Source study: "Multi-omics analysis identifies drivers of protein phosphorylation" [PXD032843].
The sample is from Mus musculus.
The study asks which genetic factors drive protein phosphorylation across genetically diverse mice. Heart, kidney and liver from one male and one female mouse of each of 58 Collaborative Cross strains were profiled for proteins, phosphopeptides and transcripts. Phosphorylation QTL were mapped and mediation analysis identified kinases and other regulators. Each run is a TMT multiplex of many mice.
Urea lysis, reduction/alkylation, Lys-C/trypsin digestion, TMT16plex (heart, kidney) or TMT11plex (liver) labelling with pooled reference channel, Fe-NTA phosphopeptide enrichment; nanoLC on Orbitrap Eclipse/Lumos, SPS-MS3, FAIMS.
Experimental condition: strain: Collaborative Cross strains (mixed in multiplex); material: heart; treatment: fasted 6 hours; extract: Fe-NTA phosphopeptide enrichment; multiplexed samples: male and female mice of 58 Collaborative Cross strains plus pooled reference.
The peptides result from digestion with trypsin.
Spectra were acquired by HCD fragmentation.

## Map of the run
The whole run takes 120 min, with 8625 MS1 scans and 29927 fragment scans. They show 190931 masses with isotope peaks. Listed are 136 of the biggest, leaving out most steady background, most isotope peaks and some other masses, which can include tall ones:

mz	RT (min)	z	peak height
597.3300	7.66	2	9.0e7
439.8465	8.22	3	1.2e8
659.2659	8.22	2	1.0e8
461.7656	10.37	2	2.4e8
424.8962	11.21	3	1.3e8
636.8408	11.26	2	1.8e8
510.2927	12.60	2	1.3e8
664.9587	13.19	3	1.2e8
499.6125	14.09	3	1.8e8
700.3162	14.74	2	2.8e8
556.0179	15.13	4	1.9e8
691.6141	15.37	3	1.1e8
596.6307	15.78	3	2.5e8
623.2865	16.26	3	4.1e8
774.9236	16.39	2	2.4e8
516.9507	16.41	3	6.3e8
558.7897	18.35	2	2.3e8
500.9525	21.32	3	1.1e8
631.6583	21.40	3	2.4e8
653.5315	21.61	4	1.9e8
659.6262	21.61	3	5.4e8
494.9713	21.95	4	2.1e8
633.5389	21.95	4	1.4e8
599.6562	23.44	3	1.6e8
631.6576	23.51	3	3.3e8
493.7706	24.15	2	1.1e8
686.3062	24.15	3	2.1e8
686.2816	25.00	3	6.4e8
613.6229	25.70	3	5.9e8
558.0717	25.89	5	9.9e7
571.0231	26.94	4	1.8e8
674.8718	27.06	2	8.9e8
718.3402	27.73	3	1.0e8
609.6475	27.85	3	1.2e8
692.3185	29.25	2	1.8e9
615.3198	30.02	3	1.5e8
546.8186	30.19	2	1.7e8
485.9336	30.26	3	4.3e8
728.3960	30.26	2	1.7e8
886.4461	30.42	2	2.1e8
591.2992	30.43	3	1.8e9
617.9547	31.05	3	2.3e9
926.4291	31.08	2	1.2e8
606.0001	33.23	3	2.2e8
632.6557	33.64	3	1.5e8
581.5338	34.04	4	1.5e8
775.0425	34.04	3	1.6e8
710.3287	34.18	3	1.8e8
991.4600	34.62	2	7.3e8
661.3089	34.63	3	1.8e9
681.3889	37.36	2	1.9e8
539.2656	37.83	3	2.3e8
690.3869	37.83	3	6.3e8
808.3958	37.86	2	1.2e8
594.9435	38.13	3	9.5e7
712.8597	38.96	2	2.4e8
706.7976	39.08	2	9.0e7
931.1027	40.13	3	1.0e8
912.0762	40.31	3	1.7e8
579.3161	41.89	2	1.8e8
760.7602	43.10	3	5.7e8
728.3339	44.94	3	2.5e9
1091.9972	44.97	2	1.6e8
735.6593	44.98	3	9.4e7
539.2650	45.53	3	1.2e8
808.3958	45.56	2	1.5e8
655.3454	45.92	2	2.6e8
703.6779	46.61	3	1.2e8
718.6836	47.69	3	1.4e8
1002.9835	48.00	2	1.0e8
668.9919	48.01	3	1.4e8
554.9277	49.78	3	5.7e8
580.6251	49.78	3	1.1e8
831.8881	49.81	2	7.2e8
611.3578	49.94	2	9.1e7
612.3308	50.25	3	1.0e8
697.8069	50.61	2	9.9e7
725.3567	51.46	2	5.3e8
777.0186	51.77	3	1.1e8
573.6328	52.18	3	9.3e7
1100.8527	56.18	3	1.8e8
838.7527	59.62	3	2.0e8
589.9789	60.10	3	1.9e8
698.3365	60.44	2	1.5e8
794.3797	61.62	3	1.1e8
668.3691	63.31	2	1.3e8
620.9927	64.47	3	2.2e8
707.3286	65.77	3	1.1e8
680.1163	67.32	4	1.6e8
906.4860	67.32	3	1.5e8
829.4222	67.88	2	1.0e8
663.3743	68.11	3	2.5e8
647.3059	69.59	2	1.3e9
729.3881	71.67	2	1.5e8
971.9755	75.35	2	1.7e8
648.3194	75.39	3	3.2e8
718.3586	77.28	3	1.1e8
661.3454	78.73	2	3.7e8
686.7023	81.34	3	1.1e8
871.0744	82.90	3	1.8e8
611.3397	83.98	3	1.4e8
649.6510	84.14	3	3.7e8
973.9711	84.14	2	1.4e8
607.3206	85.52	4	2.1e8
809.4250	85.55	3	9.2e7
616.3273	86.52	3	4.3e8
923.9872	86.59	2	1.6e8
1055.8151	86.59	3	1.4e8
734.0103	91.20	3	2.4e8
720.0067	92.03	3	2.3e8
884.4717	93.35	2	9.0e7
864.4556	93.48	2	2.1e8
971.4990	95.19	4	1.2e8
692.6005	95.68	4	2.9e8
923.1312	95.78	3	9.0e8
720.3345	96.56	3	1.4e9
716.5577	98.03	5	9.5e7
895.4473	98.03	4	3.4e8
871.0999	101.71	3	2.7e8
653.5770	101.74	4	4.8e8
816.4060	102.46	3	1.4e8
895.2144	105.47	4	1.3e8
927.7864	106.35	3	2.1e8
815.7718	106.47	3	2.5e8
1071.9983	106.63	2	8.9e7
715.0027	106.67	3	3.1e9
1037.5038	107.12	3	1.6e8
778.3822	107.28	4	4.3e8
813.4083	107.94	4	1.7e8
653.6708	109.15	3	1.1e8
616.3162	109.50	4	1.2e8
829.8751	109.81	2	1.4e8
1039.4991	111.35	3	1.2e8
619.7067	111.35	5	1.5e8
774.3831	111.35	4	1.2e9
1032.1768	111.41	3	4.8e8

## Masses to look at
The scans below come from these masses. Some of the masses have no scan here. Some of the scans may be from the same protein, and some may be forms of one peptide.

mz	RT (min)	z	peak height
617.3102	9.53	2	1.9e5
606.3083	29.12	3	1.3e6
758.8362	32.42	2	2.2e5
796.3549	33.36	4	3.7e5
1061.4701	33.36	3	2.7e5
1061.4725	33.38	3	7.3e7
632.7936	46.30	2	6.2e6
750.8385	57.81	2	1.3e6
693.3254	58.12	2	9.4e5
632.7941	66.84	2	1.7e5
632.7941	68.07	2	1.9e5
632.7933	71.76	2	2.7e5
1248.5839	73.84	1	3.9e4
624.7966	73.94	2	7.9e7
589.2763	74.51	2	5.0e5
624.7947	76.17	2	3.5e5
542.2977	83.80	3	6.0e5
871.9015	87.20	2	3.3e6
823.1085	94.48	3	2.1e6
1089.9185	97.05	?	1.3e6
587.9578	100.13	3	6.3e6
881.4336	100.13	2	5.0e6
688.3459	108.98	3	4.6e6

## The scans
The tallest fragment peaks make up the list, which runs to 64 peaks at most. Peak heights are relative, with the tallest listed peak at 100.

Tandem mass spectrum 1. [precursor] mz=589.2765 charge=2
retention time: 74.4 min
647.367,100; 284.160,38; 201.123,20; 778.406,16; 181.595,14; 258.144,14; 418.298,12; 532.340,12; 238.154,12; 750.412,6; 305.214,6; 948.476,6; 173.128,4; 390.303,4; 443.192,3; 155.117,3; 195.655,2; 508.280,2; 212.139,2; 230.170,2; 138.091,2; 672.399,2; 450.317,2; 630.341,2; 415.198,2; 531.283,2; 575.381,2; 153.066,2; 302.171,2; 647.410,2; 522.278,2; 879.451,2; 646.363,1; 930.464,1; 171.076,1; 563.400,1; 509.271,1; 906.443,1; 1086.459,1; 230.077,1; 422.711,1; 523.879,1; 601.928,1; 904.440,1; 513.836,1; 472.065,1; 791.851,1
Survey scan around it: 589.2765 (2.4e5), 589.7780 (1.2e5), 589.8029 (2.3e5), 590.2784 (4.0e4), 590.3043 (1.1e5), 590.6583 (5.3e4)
Peak annotations: 201.123 is y2-H3PO4 | 230.077 is int(ND) | 302.171 is y3-H3PO4 | 305.214 is tag ion | 390.303 is a1 | 418.298 is b1 | 532.340 is b2 | 630.341 is b3-NH3 | 647.367 is b3 | 750.412 is a4 | 778.406 is b4 | 879.451 is b5 | 948.476 is b6-H3PO4
Call: [+304.2071]-LNDMTS[+79.9663]I
Match probability: 0.99
Protein: Tropomyosin alpha-1 chain (Tpm1, P58771) (or a close relative)

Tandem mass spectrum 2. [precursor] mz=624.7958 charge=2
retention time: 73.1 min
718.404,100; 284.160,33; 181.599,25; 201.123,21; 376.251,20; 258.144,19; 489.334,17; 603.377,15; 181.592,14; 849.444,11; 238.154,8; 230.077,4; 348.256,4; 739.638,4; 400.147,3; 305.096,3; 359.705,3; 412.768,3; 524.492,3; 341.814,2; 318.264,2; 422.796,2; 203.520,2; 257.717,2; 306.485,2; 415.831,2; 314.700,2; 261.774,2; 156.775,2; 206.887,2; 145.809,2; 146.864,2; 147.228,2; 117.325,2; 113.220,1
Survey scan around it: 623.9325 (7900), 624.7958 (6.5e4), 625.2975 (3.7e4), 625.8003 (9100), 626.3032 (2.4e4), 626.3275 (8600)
Relative to scan 1, the neutral mass is about 71.04 Da heavier. Shifted by that mass: that scan's b1 to 489.334 (b2 here), b2 to 603.377 (b3 here), b3 to 718.404 (b4 here), b4 to 849.444 (b5 here).
Peak annotations: 201.123 is y2-H3PO4 | 230.077 is int(ND) | 348.256 is a1 | 376.251 is b1 | 400.147 is y3 | 489.334 is b2 | 603.377 is b3 | 718.404 is b4 | 849.444 is b5
Call: [+304.2071]-ALNDMTS[+79.9663]I
Match probability: 0.85
Close rivals: [+304.2071]-ALNDMT[+79.9663]SI (prob. 0.10)
The fragments leave the site open.
Protein: Tropomyosin alpha-1 chain (Tpm1, P58771) (or a close relative)

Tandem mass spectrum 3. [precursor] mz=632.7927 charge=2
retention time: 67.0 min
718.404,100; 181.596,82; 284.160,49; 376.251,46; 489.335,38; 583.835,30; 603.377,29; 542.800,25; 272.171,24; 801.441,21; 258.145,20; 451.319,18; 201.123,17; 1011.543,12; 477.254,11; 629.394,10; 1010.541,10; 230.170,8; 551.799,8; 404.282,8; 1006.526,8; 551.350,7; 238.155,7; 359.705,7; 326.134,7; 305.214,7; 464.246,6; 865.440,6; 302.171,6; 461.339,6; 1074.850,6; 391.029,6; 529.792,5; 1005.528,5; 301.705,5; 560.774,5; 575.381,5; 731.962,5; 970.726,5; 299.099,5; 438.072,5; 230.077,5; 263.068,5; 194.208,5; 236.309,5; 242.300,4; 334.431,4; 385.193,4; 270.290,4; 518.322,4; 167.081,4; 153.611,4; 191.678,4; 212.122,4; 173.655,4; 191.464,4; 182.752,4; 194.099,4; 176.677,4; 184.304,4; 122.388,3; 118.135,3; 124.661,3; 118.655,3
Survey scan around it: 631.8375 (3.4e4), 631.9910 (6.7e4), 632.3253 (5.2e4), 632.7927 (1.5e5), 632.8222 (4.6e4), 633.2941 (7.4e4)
Relative to scan 2, the neutral mass is about 15.99 Da heavier. Recurring here: scan 2's b1, b2, b3 and b4. Shifted by that mass: that scan's b5 to 865.440.
Peak annotations: 201.123 is y2-H3PO4 | 299.099 is y2 | 302.171 is y3-H3PO4 | 305.214 is tag ion | 376.251 is b1 | 461.339 is a2 | 489.335 is b2 | 575.381 is a3 | 603.377 is b3 | 718.404 is b4 | 801.441 is b5-CH4SO | 865.440 is b5
Call: [+304.2071]-ALNDM[+15.9949]TS[+79.9663]I
Match probability: 0.95
Protein: Tropomyosin alpha-1 chain (Tpm1, P58771) (or a close relative)

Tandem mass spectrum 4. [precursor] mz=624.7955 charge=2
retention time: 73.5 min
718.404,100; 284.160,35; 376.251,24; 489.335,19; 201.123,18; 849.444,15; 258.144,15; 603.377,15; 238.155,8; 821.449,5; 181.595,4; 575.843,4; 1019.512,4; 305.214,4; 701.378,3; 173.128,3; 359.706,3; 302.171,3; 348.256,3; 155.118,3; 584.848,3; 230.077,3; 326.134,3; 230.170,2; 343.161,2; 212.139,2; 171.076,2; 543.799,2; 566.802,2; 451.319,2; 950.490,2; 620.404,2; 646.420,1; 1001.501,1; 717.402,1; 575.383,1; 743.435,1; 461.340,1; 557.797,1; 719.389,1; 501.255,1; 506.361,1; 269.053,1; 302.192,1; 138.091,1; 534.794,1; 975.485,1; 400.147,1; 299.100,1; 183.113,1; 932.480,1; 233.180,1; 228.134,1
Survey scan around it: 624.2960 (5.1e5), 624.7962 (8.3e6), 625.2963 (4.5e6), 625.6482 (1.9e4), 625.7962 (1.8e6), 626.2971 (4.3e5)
Same precursor as scan 2 and at about the same time. Shared peaks include scan 2's b1, b2, b3, b4, b5 and y3.
Peak annotations: 201.123 is y2-H3PO4 | 228.134 is int(LN) | 230.077 is int(ND) | 269.053 is int(TS[+79.9663]) | 299.100 is y2 | 302.171 is y3-H3PO4 | 305.214 is tag ion | 343.161 is int(LND) | 348.256 is a1 | 376.251 is b1 | 400.147 is y3 | 461.340 is a2 | 489.335 is b2 | 575.383 is a3 | 603.377 is b3 | 701.378 is b4-NH3 | 718.404 is b4 | 821.449 is a5 | 849.444 is b5 | 932.480 is b6-H2O | 950.490 is b6 | 1019.512 is b7-H3PO4
Call: [+304.2071]-ALNDMTS[+79.9663]I
Match probability: 0.99
Protein: Tropomyosin alpha-1 chain (Tpm1, P58771) (or a close relative)

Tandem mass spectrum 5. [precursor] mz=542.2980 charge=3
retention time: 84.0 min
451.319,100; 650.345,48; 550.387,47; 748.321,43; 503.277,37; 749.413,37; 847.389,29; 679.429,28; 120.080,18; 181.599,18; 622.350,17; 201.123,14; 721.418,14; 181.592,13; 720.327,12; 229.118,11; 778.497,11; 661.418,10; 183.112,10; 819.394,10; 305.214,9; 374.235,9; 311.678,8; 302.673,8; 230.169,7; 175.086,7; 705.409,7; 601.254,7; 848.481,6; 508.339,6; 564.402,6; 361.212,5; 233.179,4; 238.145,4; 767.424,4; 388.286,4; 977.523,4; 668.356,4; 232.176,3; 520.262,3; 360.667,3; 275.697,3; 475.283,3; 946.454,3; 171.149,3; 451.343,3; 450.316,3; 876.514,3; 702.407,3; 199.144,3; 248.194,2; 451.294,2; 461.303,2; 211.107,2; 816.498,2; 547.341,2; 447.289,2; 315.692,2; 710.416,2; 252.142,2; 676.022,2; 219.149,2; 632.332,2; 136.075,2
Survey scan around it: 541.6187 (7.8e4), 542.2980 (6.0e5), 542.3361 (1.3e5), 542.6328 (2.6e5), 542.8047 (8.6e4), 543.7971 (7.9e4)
Peak annotations: 120.080 is immonium F | 171.149 is int(VV-CO) | 199.144 is int(VV) | 201.123 is int(VE-CO) | 211.107 is int(VE-H2O) | 229.118 is int(VE) | 275.697 is y2^2+ | 305.214 is tag ion | 451.319 is y1 | 503.277 is b2-H3PO4 | 550.387 is y2 | 601.254 is b2 | 650.345 is b3-H3PO4 | 661.418 is y3-H2O | 679.429 is y3 | 720.327 is a3 | 748.321 is b3 | 749.413 is b4-H3PO4 | 778.497 is y4 | 819.394 is a4 | 847.389 is b4 | 848.481 is b5-H3PO4 | 946.454 is b5 | 977.523 is b6-H3PO4
Call: [+304.2071]-S[+79.9663]EFVVEVK[+304.2071]
Match probability: 0.99
Protein: Cell surface glycoprotein MUC18 (Mcam, Q8R2Y2)

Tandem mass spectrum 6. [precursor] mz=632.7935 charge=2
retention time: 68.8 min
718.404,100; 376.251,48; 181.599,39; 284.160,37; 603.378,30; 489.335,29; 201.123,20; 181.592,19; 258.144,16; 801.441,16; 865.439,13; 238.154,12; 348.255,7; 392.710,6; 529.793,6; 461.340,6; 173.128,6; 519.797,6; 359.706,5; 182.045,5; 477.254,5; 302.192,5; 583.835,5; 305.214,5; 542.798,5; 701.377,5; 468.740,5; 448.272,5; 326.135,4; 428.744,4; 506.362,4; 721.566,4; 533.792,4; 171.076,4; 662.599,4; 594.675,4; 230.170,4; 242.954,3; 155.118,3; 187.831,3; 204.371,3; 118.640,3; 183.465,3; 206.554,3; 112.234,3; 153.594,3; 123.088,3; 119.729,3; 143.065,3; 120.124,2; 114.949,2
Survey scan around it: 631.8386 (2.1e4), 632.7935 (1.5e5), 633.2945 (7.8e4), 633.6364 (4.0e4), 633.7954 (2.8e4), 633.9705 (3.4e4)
Same precursor as scan 3, but 2 min later. The peaks in common include that scan's b1, b2, b3, b4 and b5.
Peak annotations: 201.123 is y2-H3PO4 | 305.214 is tag ion | 348.255 is a1 | 376.251 is b1 | 461.340 is a2 | 489.335 is b2 | 603.378 is b3 | 701.377 is b4-NH3 | 718.404 is b4 | 801.441 is b5-CH4SO | 865.439 is b5
Call: [+304.2071]-ALNDM[+15.9949]TS[+79.9663]I
Match probability: 0.85
Close rivals: [+304.2071]-ALNDM[+15.9949]T[+79.9663]SI (prob. 0.10)
The fragments leave the site open.
Protein: Tropomyosin alpha-1 chain (Tpm1, P58771) (or a close relative)

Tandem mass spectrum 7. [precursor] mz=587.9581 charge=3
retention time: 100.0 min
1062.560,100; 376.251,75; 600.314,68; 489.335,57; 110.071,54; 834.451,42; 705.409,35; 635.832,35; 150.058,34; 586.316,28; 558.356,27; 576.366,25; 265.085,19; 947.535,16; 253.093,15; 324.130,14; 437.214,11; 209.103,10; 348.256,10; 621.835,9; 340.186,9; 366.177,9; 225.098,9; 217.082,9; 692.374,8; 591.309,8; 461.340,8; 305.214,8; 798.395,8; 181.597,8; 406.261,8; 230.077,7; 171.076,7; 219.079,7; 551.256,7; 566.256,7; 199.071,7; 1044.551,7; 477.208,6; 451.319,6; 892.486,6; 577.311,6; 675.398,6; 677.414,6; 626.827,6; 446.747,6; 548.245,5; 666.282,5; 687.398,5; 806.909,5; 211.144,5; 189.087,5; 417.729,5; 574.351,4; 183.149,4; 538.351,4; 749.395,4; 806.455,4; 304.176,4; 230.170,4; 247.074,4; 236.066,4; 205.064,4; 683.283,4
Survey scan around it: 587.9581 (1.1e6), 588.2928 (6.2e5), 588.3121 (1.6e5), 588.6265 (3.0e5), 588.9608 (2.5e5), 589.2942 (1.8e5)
Peak annotations: 110.071 is immonium H | 150.058 is y1 | 189.087 is int(SE-CO) | 199.071 is int(SE-H2O) | 209.103 is int(HA) | 217.082 is int(SE) | 225.098 is int(DH-CO) | 230.077 is int(ND) | 247.074 is y2-H2O | 253.093 is int(DH) | 265.085 is y2 | 305.214 is tag ion | 324.130 is int(DHA) | 348.256 is a1 | 366.177 is int(LDH) | 376.251 is b1 | 437.214 is int(LDHA) | 461.340 is a2 | 489.335 is b2 | 558.356 is b3-H2O | 576.366 is b3 | 591.309 is b8-H2O^2+ | 600.314 is b8^2+ | 626.827 is b9-H2O^2+ | 635.832 is b9^2+ | 677.414 is a4 | 683.283 is y6-NH3 | 687.398 is b4-H2O | 692.374 is b10^2+ | 705.409 is b4 | 749.395 is b11^2+ | 798.395 is b12-NH3^2+ | 806.455 is a5 | 806.909 is b12^2+ | 834.451 is b5 | 947.535 is b6 | 1044.551 is b7-H2O | 1062.560 is b7
Call: [+304.2071]-AISEELDHALNDM
Match probability: 0.99
Protein: Tropomyosin alpha-1 chain (Tpm1, P58771)

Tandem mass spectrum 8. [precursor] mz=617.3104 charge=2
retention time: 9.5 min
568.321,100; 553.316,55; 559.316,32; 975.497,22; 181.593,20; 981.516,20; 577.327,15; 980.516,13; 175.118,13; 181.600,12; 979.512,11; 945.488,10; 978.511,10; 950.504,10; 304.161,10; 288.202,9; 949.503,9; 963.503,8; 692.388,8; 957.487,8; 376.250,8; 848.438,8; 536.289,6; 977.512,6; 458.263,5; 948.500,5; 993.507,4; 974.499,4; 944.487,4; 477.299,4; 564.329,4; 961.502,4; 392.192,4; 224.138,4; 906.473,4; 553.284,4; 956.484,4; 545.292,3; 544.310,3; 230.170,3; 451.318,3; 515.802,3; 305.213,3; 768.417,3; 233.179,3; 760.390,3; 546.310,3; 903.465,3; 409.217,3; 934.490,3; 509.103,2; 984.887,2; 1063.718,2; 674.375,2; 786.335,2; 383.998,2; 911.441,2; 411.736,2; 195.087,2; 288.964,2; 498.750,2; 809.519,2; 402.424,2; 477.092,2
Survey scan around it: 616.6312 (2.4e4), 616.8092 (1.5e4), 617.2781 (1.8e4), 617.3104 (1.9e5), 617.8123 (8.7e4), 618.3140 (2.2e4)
Peak annotations: 175.118 is y1 | 288.202 is y2 | 305.213 is tag ion | 376.250 is b1 | 477.299 is b2 | 564.329 is b3 | 568.321 is p-H3PO4^2+ | 674.375 is b4-H2O | 692.388 is b4 | 760.390 is y7-H3PO4 | 848.438 is b6-H3PO4
Call: [+304.2071]-ATSQSS[+79.9663]IR
Match probability: 0.65
Close rivals: [+304.2071]-ATSQS[+79.9663]SIR (prob. 0.35)
The fragments leave the site open.
Protein: Thioredoxin-related transmembrane protein 1 (Tmx1, Q8VBT0)

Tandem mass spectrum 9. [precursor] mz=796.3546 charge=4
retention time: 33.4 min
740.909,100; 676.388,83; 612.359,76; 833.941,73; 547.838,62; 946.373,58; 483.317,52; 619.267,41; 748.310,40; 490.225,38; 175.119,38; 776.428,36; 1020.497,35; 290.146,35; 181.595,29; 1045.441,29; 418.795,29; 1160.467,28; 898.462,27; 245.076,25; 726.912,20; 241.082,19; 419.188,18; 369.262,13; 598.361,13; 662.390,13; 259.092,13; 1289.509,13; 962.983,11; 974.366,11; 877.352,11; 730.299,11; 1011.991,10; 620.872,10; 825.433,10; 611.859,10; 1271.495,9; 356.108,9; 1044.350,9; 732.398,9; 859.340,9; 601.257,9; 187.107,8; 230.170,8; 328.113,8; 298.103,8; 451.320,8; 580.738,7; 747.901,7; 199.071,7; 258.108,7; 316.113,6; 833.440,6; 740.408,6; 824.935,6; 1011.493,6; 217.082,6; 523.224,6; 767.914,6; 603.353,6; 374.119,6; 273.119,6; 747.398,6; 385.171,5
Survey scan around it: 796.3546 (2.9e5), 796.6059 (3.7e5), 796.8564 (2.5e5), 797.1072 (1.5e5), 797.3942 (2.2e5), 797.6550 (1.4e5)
Peak annotations: 175.119 is y1 | 217.082 is int(DE-CO) | 241.082 is int(EE-H2O) | 245.076 is int(DE) | 258.108 is int(EQ) | 259.092 is int(EE) | 273.119 is y2-NH3 | 290.146 is y2 | 298.103 is int(EAD-H2O) | 316.113 is int(EAD) | 356.108 is int(DEE-H2O) | 369.262 is b1^2+ | 374.119 is int(DEE) | 418.795 is b2^2+ | 419.188 is y3 | 483.317 is b3^2+ | 490.225 is y4 | 523.224 is y9-H3PO4^2+ | 547.838 is b4^2+ | 580.738 is y10-H3PO4^2+ | 601.257 is y5-H2O | 603.353 is b5-H2O^2+ | 612.359 is b5^2+ | 619.267 is y5 | 676.388 is b6^2+ | 730.299 is y6-H2O | 732.398 is b7-NH3^2+ | 740.909 is b7^2+ | 748.310 is y6 | 767.914 is b8-NH3^2+ | 776.428 is b8^2+ | 824.935 is b9-H2O^2+ | 825.433 is b9-NH3^2+ | 833.941 is b9^2+ | 859.340 is y7-H2O | 877.352 is y7 | 898.462 is b10^2+ | 946.373 is y8-H3PO4 | 962.983 is b11^2+ | 1011.493 is b12-H2O^2+ | 1011.991 is b12-NH3^2+ | 1020.497 is b12^2+ | 1044.350 is y8 | 1045.441 is y9-H3PO4 | 1160.467 is y10-H3PO4 | 1289.509 is y11-H3PO4
Call: [+304.2071]-K[+304.2071]VEEEQEADEEDVS[+79.9663]EEEAEDR
Match probability: 0.99
Protein: Thioredoxin-related transmembrane protein 1 (Tmx1, Q8VBT0)

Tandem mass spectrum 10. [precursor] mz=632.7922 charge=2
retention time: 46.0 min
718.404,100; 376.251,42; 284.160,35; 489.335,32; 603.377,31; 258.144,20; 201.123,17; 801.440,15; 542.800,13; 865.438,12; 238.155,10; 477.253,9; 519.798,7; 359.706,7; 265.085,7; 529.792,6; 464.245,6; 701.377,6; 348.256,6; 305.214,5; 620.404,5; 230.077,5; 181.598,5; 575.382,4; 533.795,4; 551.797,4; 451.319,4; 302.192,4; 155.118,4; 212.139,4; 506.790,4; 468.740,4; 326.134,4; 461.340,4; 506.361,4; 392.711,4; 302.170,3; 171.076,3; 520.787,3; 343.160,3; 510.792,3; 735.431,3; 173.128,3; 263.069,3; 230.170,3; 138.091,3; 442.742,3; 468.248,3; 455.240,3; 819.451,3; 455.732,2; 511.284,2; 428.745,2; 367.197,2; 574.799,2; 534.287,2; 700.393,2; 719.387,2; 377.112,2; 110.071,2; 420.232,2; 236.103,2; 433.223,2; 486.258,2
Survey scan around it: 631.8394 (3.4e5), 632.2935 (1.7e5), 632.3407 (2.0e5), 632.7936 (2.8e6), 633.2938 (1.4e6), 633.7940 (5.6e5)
The same precursor as scan 3, but 21 min earlier. Shared peaks include that scan's b1, b2, b3, b4 and b5.
Peak annotations: 201.123 is y2-H3PO4 | 230.077 is int(ND) | 263.069 is int(DM[+15.9949]) | 302.170 is y3-H3PO4 | 305.214 is tag ion | 343.160 is int(LND) | 348.256 is a1 | 376.251 is b1 | 377.112 is int(NDM[+15.9949]) | 461.340 is a2 | 489.335 is b2 | 575.382 is a3 | 603.377 is b3 | 700.393 is b4-H2O | 701.377 is b4-NH3 | 718.404 is b4 | 801.440 is b5-CH4SO | 865.438 is b5
Call: [+304.2071]-ALNDM[+15.9949]TS[+79.9663]I
Match probability: 0.85
Close rivals: [+304.2071]-ALNDM[+15.9949]T[+79.9663]SI (prob. 0.15)
The fragments leave the site open.
Protein: Tropomyosin alpha-1 chain (Tpm1, P58771) (or a close relative)

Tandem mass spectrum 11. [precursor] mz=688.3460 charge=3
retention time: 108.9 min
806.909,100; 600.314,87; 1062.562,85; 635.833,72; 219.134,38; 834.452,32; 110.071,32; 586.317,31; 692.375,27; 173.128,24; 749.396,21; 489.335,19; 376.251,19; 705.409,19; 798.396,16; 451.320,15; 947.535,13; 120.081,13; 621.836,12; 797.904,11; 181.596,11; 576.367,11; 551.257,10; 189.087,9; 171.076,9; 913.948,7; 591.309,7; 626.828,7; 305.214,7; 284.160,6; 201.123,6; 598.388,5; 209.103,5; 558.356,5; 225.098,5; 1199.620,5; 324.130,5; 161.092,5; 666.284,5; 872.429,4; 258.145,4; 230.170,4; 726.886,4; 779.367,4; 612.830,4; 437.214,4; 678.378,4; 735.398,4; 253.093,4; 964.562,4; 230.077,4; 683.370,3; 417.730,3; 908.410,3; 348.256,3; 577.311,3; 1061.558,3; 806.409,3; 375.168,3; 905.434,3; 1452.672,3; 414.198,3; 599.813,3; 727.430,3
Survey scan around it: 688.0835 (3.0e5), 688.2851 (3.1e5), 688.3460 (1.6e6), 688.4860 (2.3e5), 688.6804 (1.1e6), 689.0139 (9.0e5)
Relative to scan 7, the neutral mass is about 301.16 Da heavier. Recurring here: that scan's b5, b6, b7, b8^2+, b9^2+, b10^2+, b11^2+ and b12^2+.
Peak annotations: 110.071 is immonium H | 161.092 is int(TS-CO) | 171.076 is int(TS-H2O) | 189.087 is int(TS) | 201.123 is y2-H2O | 209.103 is int(HA) | 219.134 is y2 | 225.098 is int(DH-CO) | 230.077 is int(ND) | 253.093 is int(DH) | 305.214 is tag ion | 324.130 is int(DHA) | 348.256 is a1 | 376.251 is b1 | 414.198 is int(ALND) | 437.214 is int(LDHA) | 489.335 is b2 | 558.356 is b3-H2O | 576.367 is b3 | 591.309 is b8-H2O^2+ | 600.314 is b8^2+ | 626.828 is b9-H2O^2+ | 635.833 is b9^2+ | 683.370 is b10-H2O^2+ | 692.375 is b10^2+ | 705.409 is b4 | 749.396 is b11^2+ | 797.904 is b12-H2O^2+ | 798.396 is b12-NH3^2+ | 806.909 is b12^2+ | 834.452 is b5 | 872.429 is b13^2+ | 913.948 is b14-H2O^2+ | 947.535 is b6 | 1062.562 is b7 | 1199.620 is b8
Call: [+304.2071]-AISEELDHALNDMTSI
Match probability: 0.99
Protein: Tropomyosin alpha-1 chain (Tpm1, P58771)

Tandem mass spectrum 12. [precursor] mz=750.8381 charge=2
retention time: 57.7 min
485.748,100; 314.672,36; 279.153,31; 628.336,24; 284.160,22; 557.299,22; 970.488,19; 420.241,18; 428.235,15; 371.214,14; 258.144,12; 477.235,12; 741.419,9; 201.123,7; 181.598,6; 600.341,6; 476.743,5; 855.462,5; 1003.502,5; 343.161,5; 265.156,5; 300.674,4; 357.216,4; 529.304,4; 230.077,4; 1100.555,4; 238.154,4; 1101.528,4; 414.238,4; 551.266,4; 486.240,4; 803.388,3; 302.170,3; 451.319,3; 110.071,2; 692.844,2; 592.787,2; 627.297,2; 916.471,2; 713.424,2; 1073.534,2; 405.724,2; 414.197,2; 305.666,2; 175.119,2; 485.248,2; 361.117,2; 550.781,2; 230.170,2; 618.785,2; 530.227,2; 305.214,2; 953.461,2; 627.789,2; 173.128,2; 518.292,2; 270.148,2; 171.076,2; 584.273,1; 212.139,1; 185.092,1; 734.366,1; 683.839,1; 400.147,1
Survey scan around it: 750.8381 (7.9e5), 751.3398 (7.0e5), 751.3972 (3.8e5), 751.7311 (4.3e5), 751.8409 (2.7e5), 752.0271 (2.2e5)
Relative to scan 2, the neutral mass is about 252.08 Da heavier. Recurring here: scan 2's y3. Shifted by that mass: scan 2's b1 to 628.336 (b3 here), b2 to 741.419 (b4 here), b3 to 855.462 (b5 here), b4 to 970.488 (b6 here), b5 to 1101.528 (b7 here).
Peak annotations: 110.071 is immonium H | 201.123 is y2-H2O | 230.077 is int(ND) | 302.170 is y3-H3PO4 | 305.214 is tag ion | 343.161 is int(LND) | 361.117 is int(NDM) | 400.147 is y3 | 414.197 is int(ALND) | 420.241 is b1 | 428.235 is b5^2+ | 476.743 is b6-H2O^2+ | 477.235 is b6-NH3^2+ | 485.748 is b6^2+ | 529.304 is a2 | 551.266 is b7^2+ | 557.299 is b2 | 592.787 is b8-H3PO4^2+ | 600.341 is a3 | 628.336 is b3 | 713.424 is a4 | 741.419 is b4 | 855.462 is b5 | 953.461 is b6-NH3 | 970.488 is b6 | 1073.534 is a7 | 1101.528 is b7
Call: [+304.2071]-DHALNDMT[+79.9663]SI
Match probability: 0.75
Close rivals: [+304.2071]-DHALNDMTS[+79.9663]I (prob. 0.20)
The fragments leave the site open.
Protein: Tropomyosin alpha-1 chain (Tpm1, P58771) (or a close relative)

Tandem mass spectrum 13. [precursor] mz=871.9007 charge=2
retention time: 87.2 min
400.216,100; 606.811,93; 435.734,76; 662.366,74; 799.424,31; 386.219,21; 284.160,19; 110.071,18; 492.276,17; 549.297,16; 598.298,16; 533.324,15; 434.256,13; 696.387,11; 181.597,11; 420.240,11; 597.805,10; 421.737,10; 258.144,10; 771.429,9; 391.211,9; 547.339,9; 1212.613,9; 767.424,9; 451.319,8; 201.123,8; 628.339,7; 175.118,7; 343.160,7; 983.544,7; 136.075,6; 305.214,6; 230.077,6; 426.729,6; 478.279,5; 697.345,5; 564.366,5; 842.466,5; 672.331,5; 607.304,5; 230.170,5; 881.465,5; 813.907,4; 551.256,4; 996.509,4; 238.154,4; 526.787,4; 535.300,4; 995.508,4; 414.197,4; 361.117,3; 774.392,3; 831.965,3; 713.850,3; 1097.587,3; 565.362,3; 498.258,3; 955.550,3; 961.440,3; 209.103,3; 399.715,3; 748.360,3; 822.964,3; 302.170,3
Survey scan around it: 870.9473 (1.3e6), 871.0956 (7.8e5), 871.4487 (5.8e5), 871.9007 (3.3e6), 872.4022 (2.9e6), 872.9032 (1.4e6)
Against scan 2, the neutral mass is about 494.21 Da heavier. Moved by the same mass: that scan's b2 to 983.544 (b6 here), b3 to 1097.587 (b7 here), b4 to 1212.613 (b8 here).
Peak annotations: 110.071 is immonium H | 201.123 is y2-H2O | 209.103 is int(HA) | 230.077 is int(ND) | 302.170 is y3-H3PO4 | 305.214 is tag ion | 343.160 is int(LND) | 361.117 is int(NDM) | 414.197 is int(ALND) | 434.256 is b1 | 492.276 is b6^2+ | 547.339 is b2 | 549.297 is b7^2+ | 597.805 is b8-H2O^2+ | 598.298 is b8-NH3^2+ | 606.811 is b8^2+ | 662.366 is b3 | 672.331 is b9^2+ | 713.850 is b10-H3PO4^2+ | 771.429 is a4 | 799.424 is b4 | 955.550 is a6 | 983.544 is b6 | 1097.587 is b7 | 1212.613 is b8
Call: [+304.2071]-ELDHALNDMT[+79.9663]SI
Match probability: 0.80
Close rivals: [+304.2071]-ELDHALNDMTS[+79.9663]I (prob. 0.20)
The fragments leave the site open.
Protein: Tropomyosin alpha-1 chain (Tpm1, P58771) (or a close relative)

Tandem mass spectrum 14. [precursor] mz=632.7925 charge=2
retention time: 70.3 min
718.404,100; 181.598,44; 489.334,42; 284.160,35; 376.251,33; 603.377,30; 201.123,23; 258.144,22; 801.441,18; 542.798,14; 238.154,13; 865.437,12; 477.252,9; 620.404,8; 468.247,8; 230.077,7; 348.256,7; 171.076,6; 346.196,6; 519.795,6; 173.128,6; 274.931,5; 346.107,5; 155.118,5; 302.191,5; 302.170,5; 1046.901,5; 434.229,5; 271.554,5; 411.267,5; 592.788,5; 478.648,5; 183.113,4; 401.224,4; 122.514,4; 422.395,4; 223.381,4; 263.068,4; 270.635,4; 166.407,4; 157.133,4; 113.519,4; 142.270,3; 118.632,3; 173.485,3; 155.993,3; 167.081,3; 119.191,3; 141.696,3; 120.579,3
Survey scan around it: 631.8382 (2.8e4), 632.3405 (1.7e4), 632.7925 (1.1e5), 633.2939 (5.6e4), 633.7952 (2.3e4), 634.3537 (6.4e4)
Same precursor as scan 3, but 3 min later. Recurring here: scan 3's b1, b2, b3, b4 and b5.
Peak annotations: 201.123 is y2-H3PO4 | 230.077 is int(ND) | 263.068 is int(DM[+15.9949]) | 302.170 is y3-H3PO4 | 348.256 is a1 | 376.251 is b1 | 489.334 is b2 | 603.377 is b3 | 718.404 is b4 | 801.441 is b5-CH4SO | 865.437 is b5
Call: [+304.2071]-ALNDM[+15.9949]TS[+79.9663]I
Match probability: 0.90
Close rivals: [+304.2071]-ALNDM[+15.9949]T[+79.9663]SI (prob. 0.10)
The fragments leave the site open.
Protein: Tropomyosin alpha-1 chain (Tpm1, P58771) (or a close relative)

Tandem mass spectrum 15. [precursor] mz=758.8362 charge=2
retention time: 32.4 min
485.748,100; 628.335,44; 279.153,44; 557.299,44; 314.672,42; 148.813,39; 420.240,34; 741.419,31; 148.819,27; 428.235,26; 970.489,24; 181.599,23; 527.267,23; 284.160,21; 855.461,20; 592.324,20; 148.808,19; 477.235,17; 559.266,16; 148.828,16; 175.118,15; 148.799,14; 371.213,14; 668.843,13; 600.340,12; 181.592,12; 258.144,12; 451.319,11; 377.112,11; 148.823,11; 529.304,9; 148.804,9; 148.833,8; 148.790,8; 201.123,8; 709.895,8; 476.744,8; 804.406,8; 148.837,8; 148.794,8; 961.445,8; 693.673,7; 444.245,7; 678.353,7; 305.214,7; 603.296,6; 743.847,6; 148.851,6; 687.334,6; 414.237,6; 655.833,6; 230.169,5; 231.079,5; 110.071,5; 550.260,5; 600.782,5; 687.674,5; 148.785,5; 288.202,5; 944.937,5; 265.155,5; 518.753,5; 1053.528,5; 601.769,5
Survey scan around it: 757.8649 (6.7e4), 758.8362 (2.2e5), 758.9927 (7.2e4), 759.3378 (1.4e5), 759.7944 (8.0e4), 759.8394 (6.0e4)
Compared with scan 6, this peptide measures about 252.09 Da heavier. Moved by the same mass: that scan's b1 to 628.335 (b3 here), b2 to 741.419 (b4 here), b3 to 855.461 (b5 here), b4 to 970.489 (b6 here).
Peak annotations: 110.071 is immonium H | 201.123 is y2-H2O | 305.214 is tag ion | 377.112 is int(NDM[+15.9949]) | 420.240 is b1 | 428.235 is b5^2+ | 476.744 is b6-H2O^2+ | 477.235 is b6-NH3^2+ | 485.748 is b6^2+ | 529.304 is a2 | 550.260 is b7-H2O^2+ | 557.299 is b2 | 559.266 is b7^2+ | 600.340 is a3 | 600.782 is b8-H3PO4^2+ | 628.335 is b3 | 741.419 is b4 | 855.461 is b5 | 970.489 is b6 | 1053.528 is b7-CH4SO
Call: [+304.2071]-DHALNDM[+15.9949]T[+79.9663]SI
Match probability: 0.70
Close rivals: [+304.2071]-DHALNDM[+15.9949]TS[+79.9663]I (prob. 0.25)
The fragments leave the site open.
Protein: Tropomyosin alpha-1 chain (Tpm1, P58771) (or a close relative)

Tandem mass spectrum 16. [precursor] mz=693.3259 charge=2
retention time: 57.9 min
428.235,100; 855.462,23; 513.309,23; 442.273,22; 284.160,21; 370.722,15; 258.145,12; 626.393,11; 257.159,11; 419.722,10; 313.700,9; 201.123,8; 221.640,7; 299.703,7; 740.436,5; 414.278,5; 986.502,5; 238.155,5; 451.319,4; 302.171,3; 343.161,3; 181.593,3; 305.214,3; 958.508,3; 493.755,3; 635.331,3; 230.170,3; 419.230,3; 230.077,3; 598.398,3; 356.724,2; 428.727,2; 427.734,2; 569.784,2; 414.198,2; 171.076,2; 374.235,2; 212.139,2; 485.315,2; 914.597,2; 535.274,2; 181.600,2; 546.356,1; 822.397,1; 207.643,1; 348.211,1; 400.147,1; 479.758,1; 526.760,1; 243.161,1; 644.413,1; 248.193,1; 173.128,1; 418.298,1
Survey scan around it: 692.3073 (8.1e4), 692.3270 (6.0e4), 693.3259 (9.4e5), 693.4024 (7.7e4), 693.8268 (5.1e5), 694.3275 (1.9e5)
Against scan 2, the neutral mass is about 137.06 Da heavier. Recurring here: scan 2's y3. Moved by the same mass: scan 2's b1 to 513.309 (b2 here), b2 to 626.393 (b3 here), b3 to 740.436 (b4 here), b4 to 855.462 (b5 here), b5 to 986.502 (b6 here).
Peak annotations: 201.123 is y2-H2O | 230.077 is int(ND) | 302.171 is y3-H3PO4 | 305.214 is tag ion | 343.161 is int(LND) | 370.722 is b4^2+ | 400.147 is y3 | 414.198 is int(ALND) | 414.278 is a1 | 419.230 is b5-H2O^2+ | 419.722 is b5-NH3^2+ | 428.235 is b5^2+ | 442.273 is b1 | 485.315 is a2 | 493.755 is b6^2+ | 513.309 is b2 | 535.274 is b7-H3PO4^2+ | 598.398 is a3 | 626.393 is b3 | 740.436 is b4 | 855.462 is b5 | 958.508 is a6 | 986.502 is b6
Call: [+304.2071]-HALNDMT[+79.9663]SI
Match probability: 0.75
Close rivals: [+304.2071]-HALNDMTS[+79.9663]I (prob. 0.25)
The fragments leave the site open.
Protein: Tropomyosin alpha-1 chain (Tpm1, P58771) (or a close relative)

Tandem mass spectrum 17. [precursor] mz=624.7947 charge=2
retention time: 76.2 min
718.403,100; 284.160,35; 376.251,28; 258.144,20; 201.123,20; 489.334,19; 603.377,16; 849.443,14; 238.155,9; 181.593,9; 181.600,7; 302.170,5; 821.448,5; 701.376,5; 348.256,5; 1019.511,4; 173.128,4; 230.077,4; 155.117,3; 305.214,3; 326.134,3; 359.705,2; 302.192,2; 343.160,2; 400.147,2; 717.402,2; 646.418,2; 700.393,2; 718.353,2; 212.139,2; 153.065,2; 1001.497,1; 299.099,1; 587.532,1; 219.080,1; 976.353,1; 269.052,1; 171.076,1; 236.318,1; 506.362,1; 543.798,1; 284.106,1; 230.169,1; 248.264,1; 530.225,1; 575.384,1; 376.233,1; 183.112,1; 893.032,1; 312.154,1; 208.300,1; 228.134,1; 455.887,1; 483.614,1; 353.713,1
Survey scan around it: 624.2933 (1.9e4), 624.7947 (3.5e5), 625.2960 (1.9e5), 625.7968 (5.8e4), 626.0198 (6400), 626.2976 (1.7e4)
The same precursor as scan 4, but 3 min later. Recurring here: scan 4's b1, b2, b3, b4, b5, y2 and y3.
Peak annotations: 201.123 is y2-H3PO4 | 228.134 is int(LN) | 230.077 is int(ND) | 269.052 is int(TS[+79.9663]) | 299.099 is y2 | 302.170 is y3-H3PO4 | 305.214 is tag ion | 343.160 is int(LND) | 348.256 is a1 | 376.251 is b1 | 400.147 is y3 | 489.334 is b2 | 575.384 is a3 | 603.377 is b3 | 700.393 is b4-H2O | 701.376 is b4-NH3 | 718.403 is b4 | 821.448 is a5 | 849.443 is b5 | 1019.511 is b7-H3PO4
Call: [+304.2071]-ALNDMTS[+79.9663]I
Match probability: 0.95
Protein: Tropomyosin alpha-1 chain (Tpm1, P58771) (or a close relative)

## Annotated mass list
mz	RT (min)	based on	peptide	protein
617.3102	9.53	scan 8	[+304.2071]-ATSQSS[+79.9663]IR (site uncertain)	Tmx1
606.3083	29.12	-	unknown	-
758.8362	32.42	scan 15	[+304.2071]-DHALNDM[+15.9949]T[+79.9663]SI (site uncertain)	Tpm1 (or a close relative)
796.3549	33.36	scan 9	[+304.2071]-K[+304.2071]VEEEQEADEEDVS[+79.9663]EEEAEDR	Tmx1
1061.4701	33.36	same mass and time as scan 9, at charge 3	[+304.2071]-K[+304.2071]VEEEQEADEEDVS[+79.9663]EEEAEDR	Tmx1
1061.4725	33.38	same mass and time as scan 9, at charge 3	[+304.2071]-K[+304.2071]VEEEQEADEEDVS[+79.9663]EEEAEDR	Tmx1
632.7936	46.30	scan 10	[+304.2071]-ALNDM[+15.9949]TS[+79.9663]I (site uncertain)	Tpm1 (or a close relative)
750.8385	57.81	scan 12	[+304.2071]-DHALNDMT[+79.9663]SI (site uncertain)	Tpm1 (or a close relative)
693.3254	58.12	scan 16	[+304.2071]-HALNDMT[+79.9663]SI (site uncertain)	Tpm1 (or a close relative)
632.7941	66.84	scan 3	[+304.2071]-ALNDM[+15.9949]TS[+79.9663]I	Tpm1 (or a close relative)
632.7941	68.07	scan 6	[+304.2071]-ALNDM[+15.9949]TS[+79.9663]I (site uncertain)	Tpm1 (or a close relative)
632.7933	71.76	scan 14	[+304.2071]-ALNDM[+15.9949]TS[+79.9663]I (site uncertain)	Tpm1 (or a close relative)
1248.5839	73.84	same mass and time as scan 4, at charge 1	[+304.2071]-ALNDMTS[+79.9663]I	Tpm1 (or a close relative)
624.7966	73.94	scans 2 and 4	[+304.2071]-ALNDMTS[+79.9663]I	Tpm1 (or a close relative)
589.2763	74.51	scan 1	[+304.2071]-LNDMTS[+79.9663]I	Tpm1 (or a close relative)
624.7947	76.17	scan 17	[+304.2071]-ALNDMTS[+79.9663]I	Tpm1 (or a close relative)
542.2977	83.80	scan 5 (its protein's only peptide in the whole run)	[+304.2071]-S[+79.9663]EFVVEVK[+304.2071]	Mcam (rests on one peptide)
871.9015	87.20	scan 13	[+304.2071]-ELDHALNDMT[+79.9663]SI (site uncertain)	Tpm1 (or a close relative)
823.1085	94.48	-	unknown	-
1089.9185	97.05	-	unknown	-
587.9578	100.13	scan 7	[+304.2071]-AISEELDHALNDM	Tpm1
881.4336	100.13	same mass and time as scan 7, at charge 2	[+304.2071]-AISEELDHALNDM	Tpm1
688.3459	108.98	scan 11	[+304.2071]-AISEELDHALNDMTSI	Tpm1

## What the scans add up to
- Scans 1, 2, 3, 4, 6, 7, 10, 11, 12, 13, 14, 15, 16 and 17: 7 peptides of Tropomyosin alpha-1 chain (Tpm1, P58771). These scans cover residues 269-284 of its 284 residues. 5 of the peptides could also come from a close relative.
- Scans 8 and 9: 2 peptides of Thioredoxin-related transmembrane protein 1 (Tmx1, Q8VBT0). These scans cover residues 232-252 and 258-265 of its 278 residues.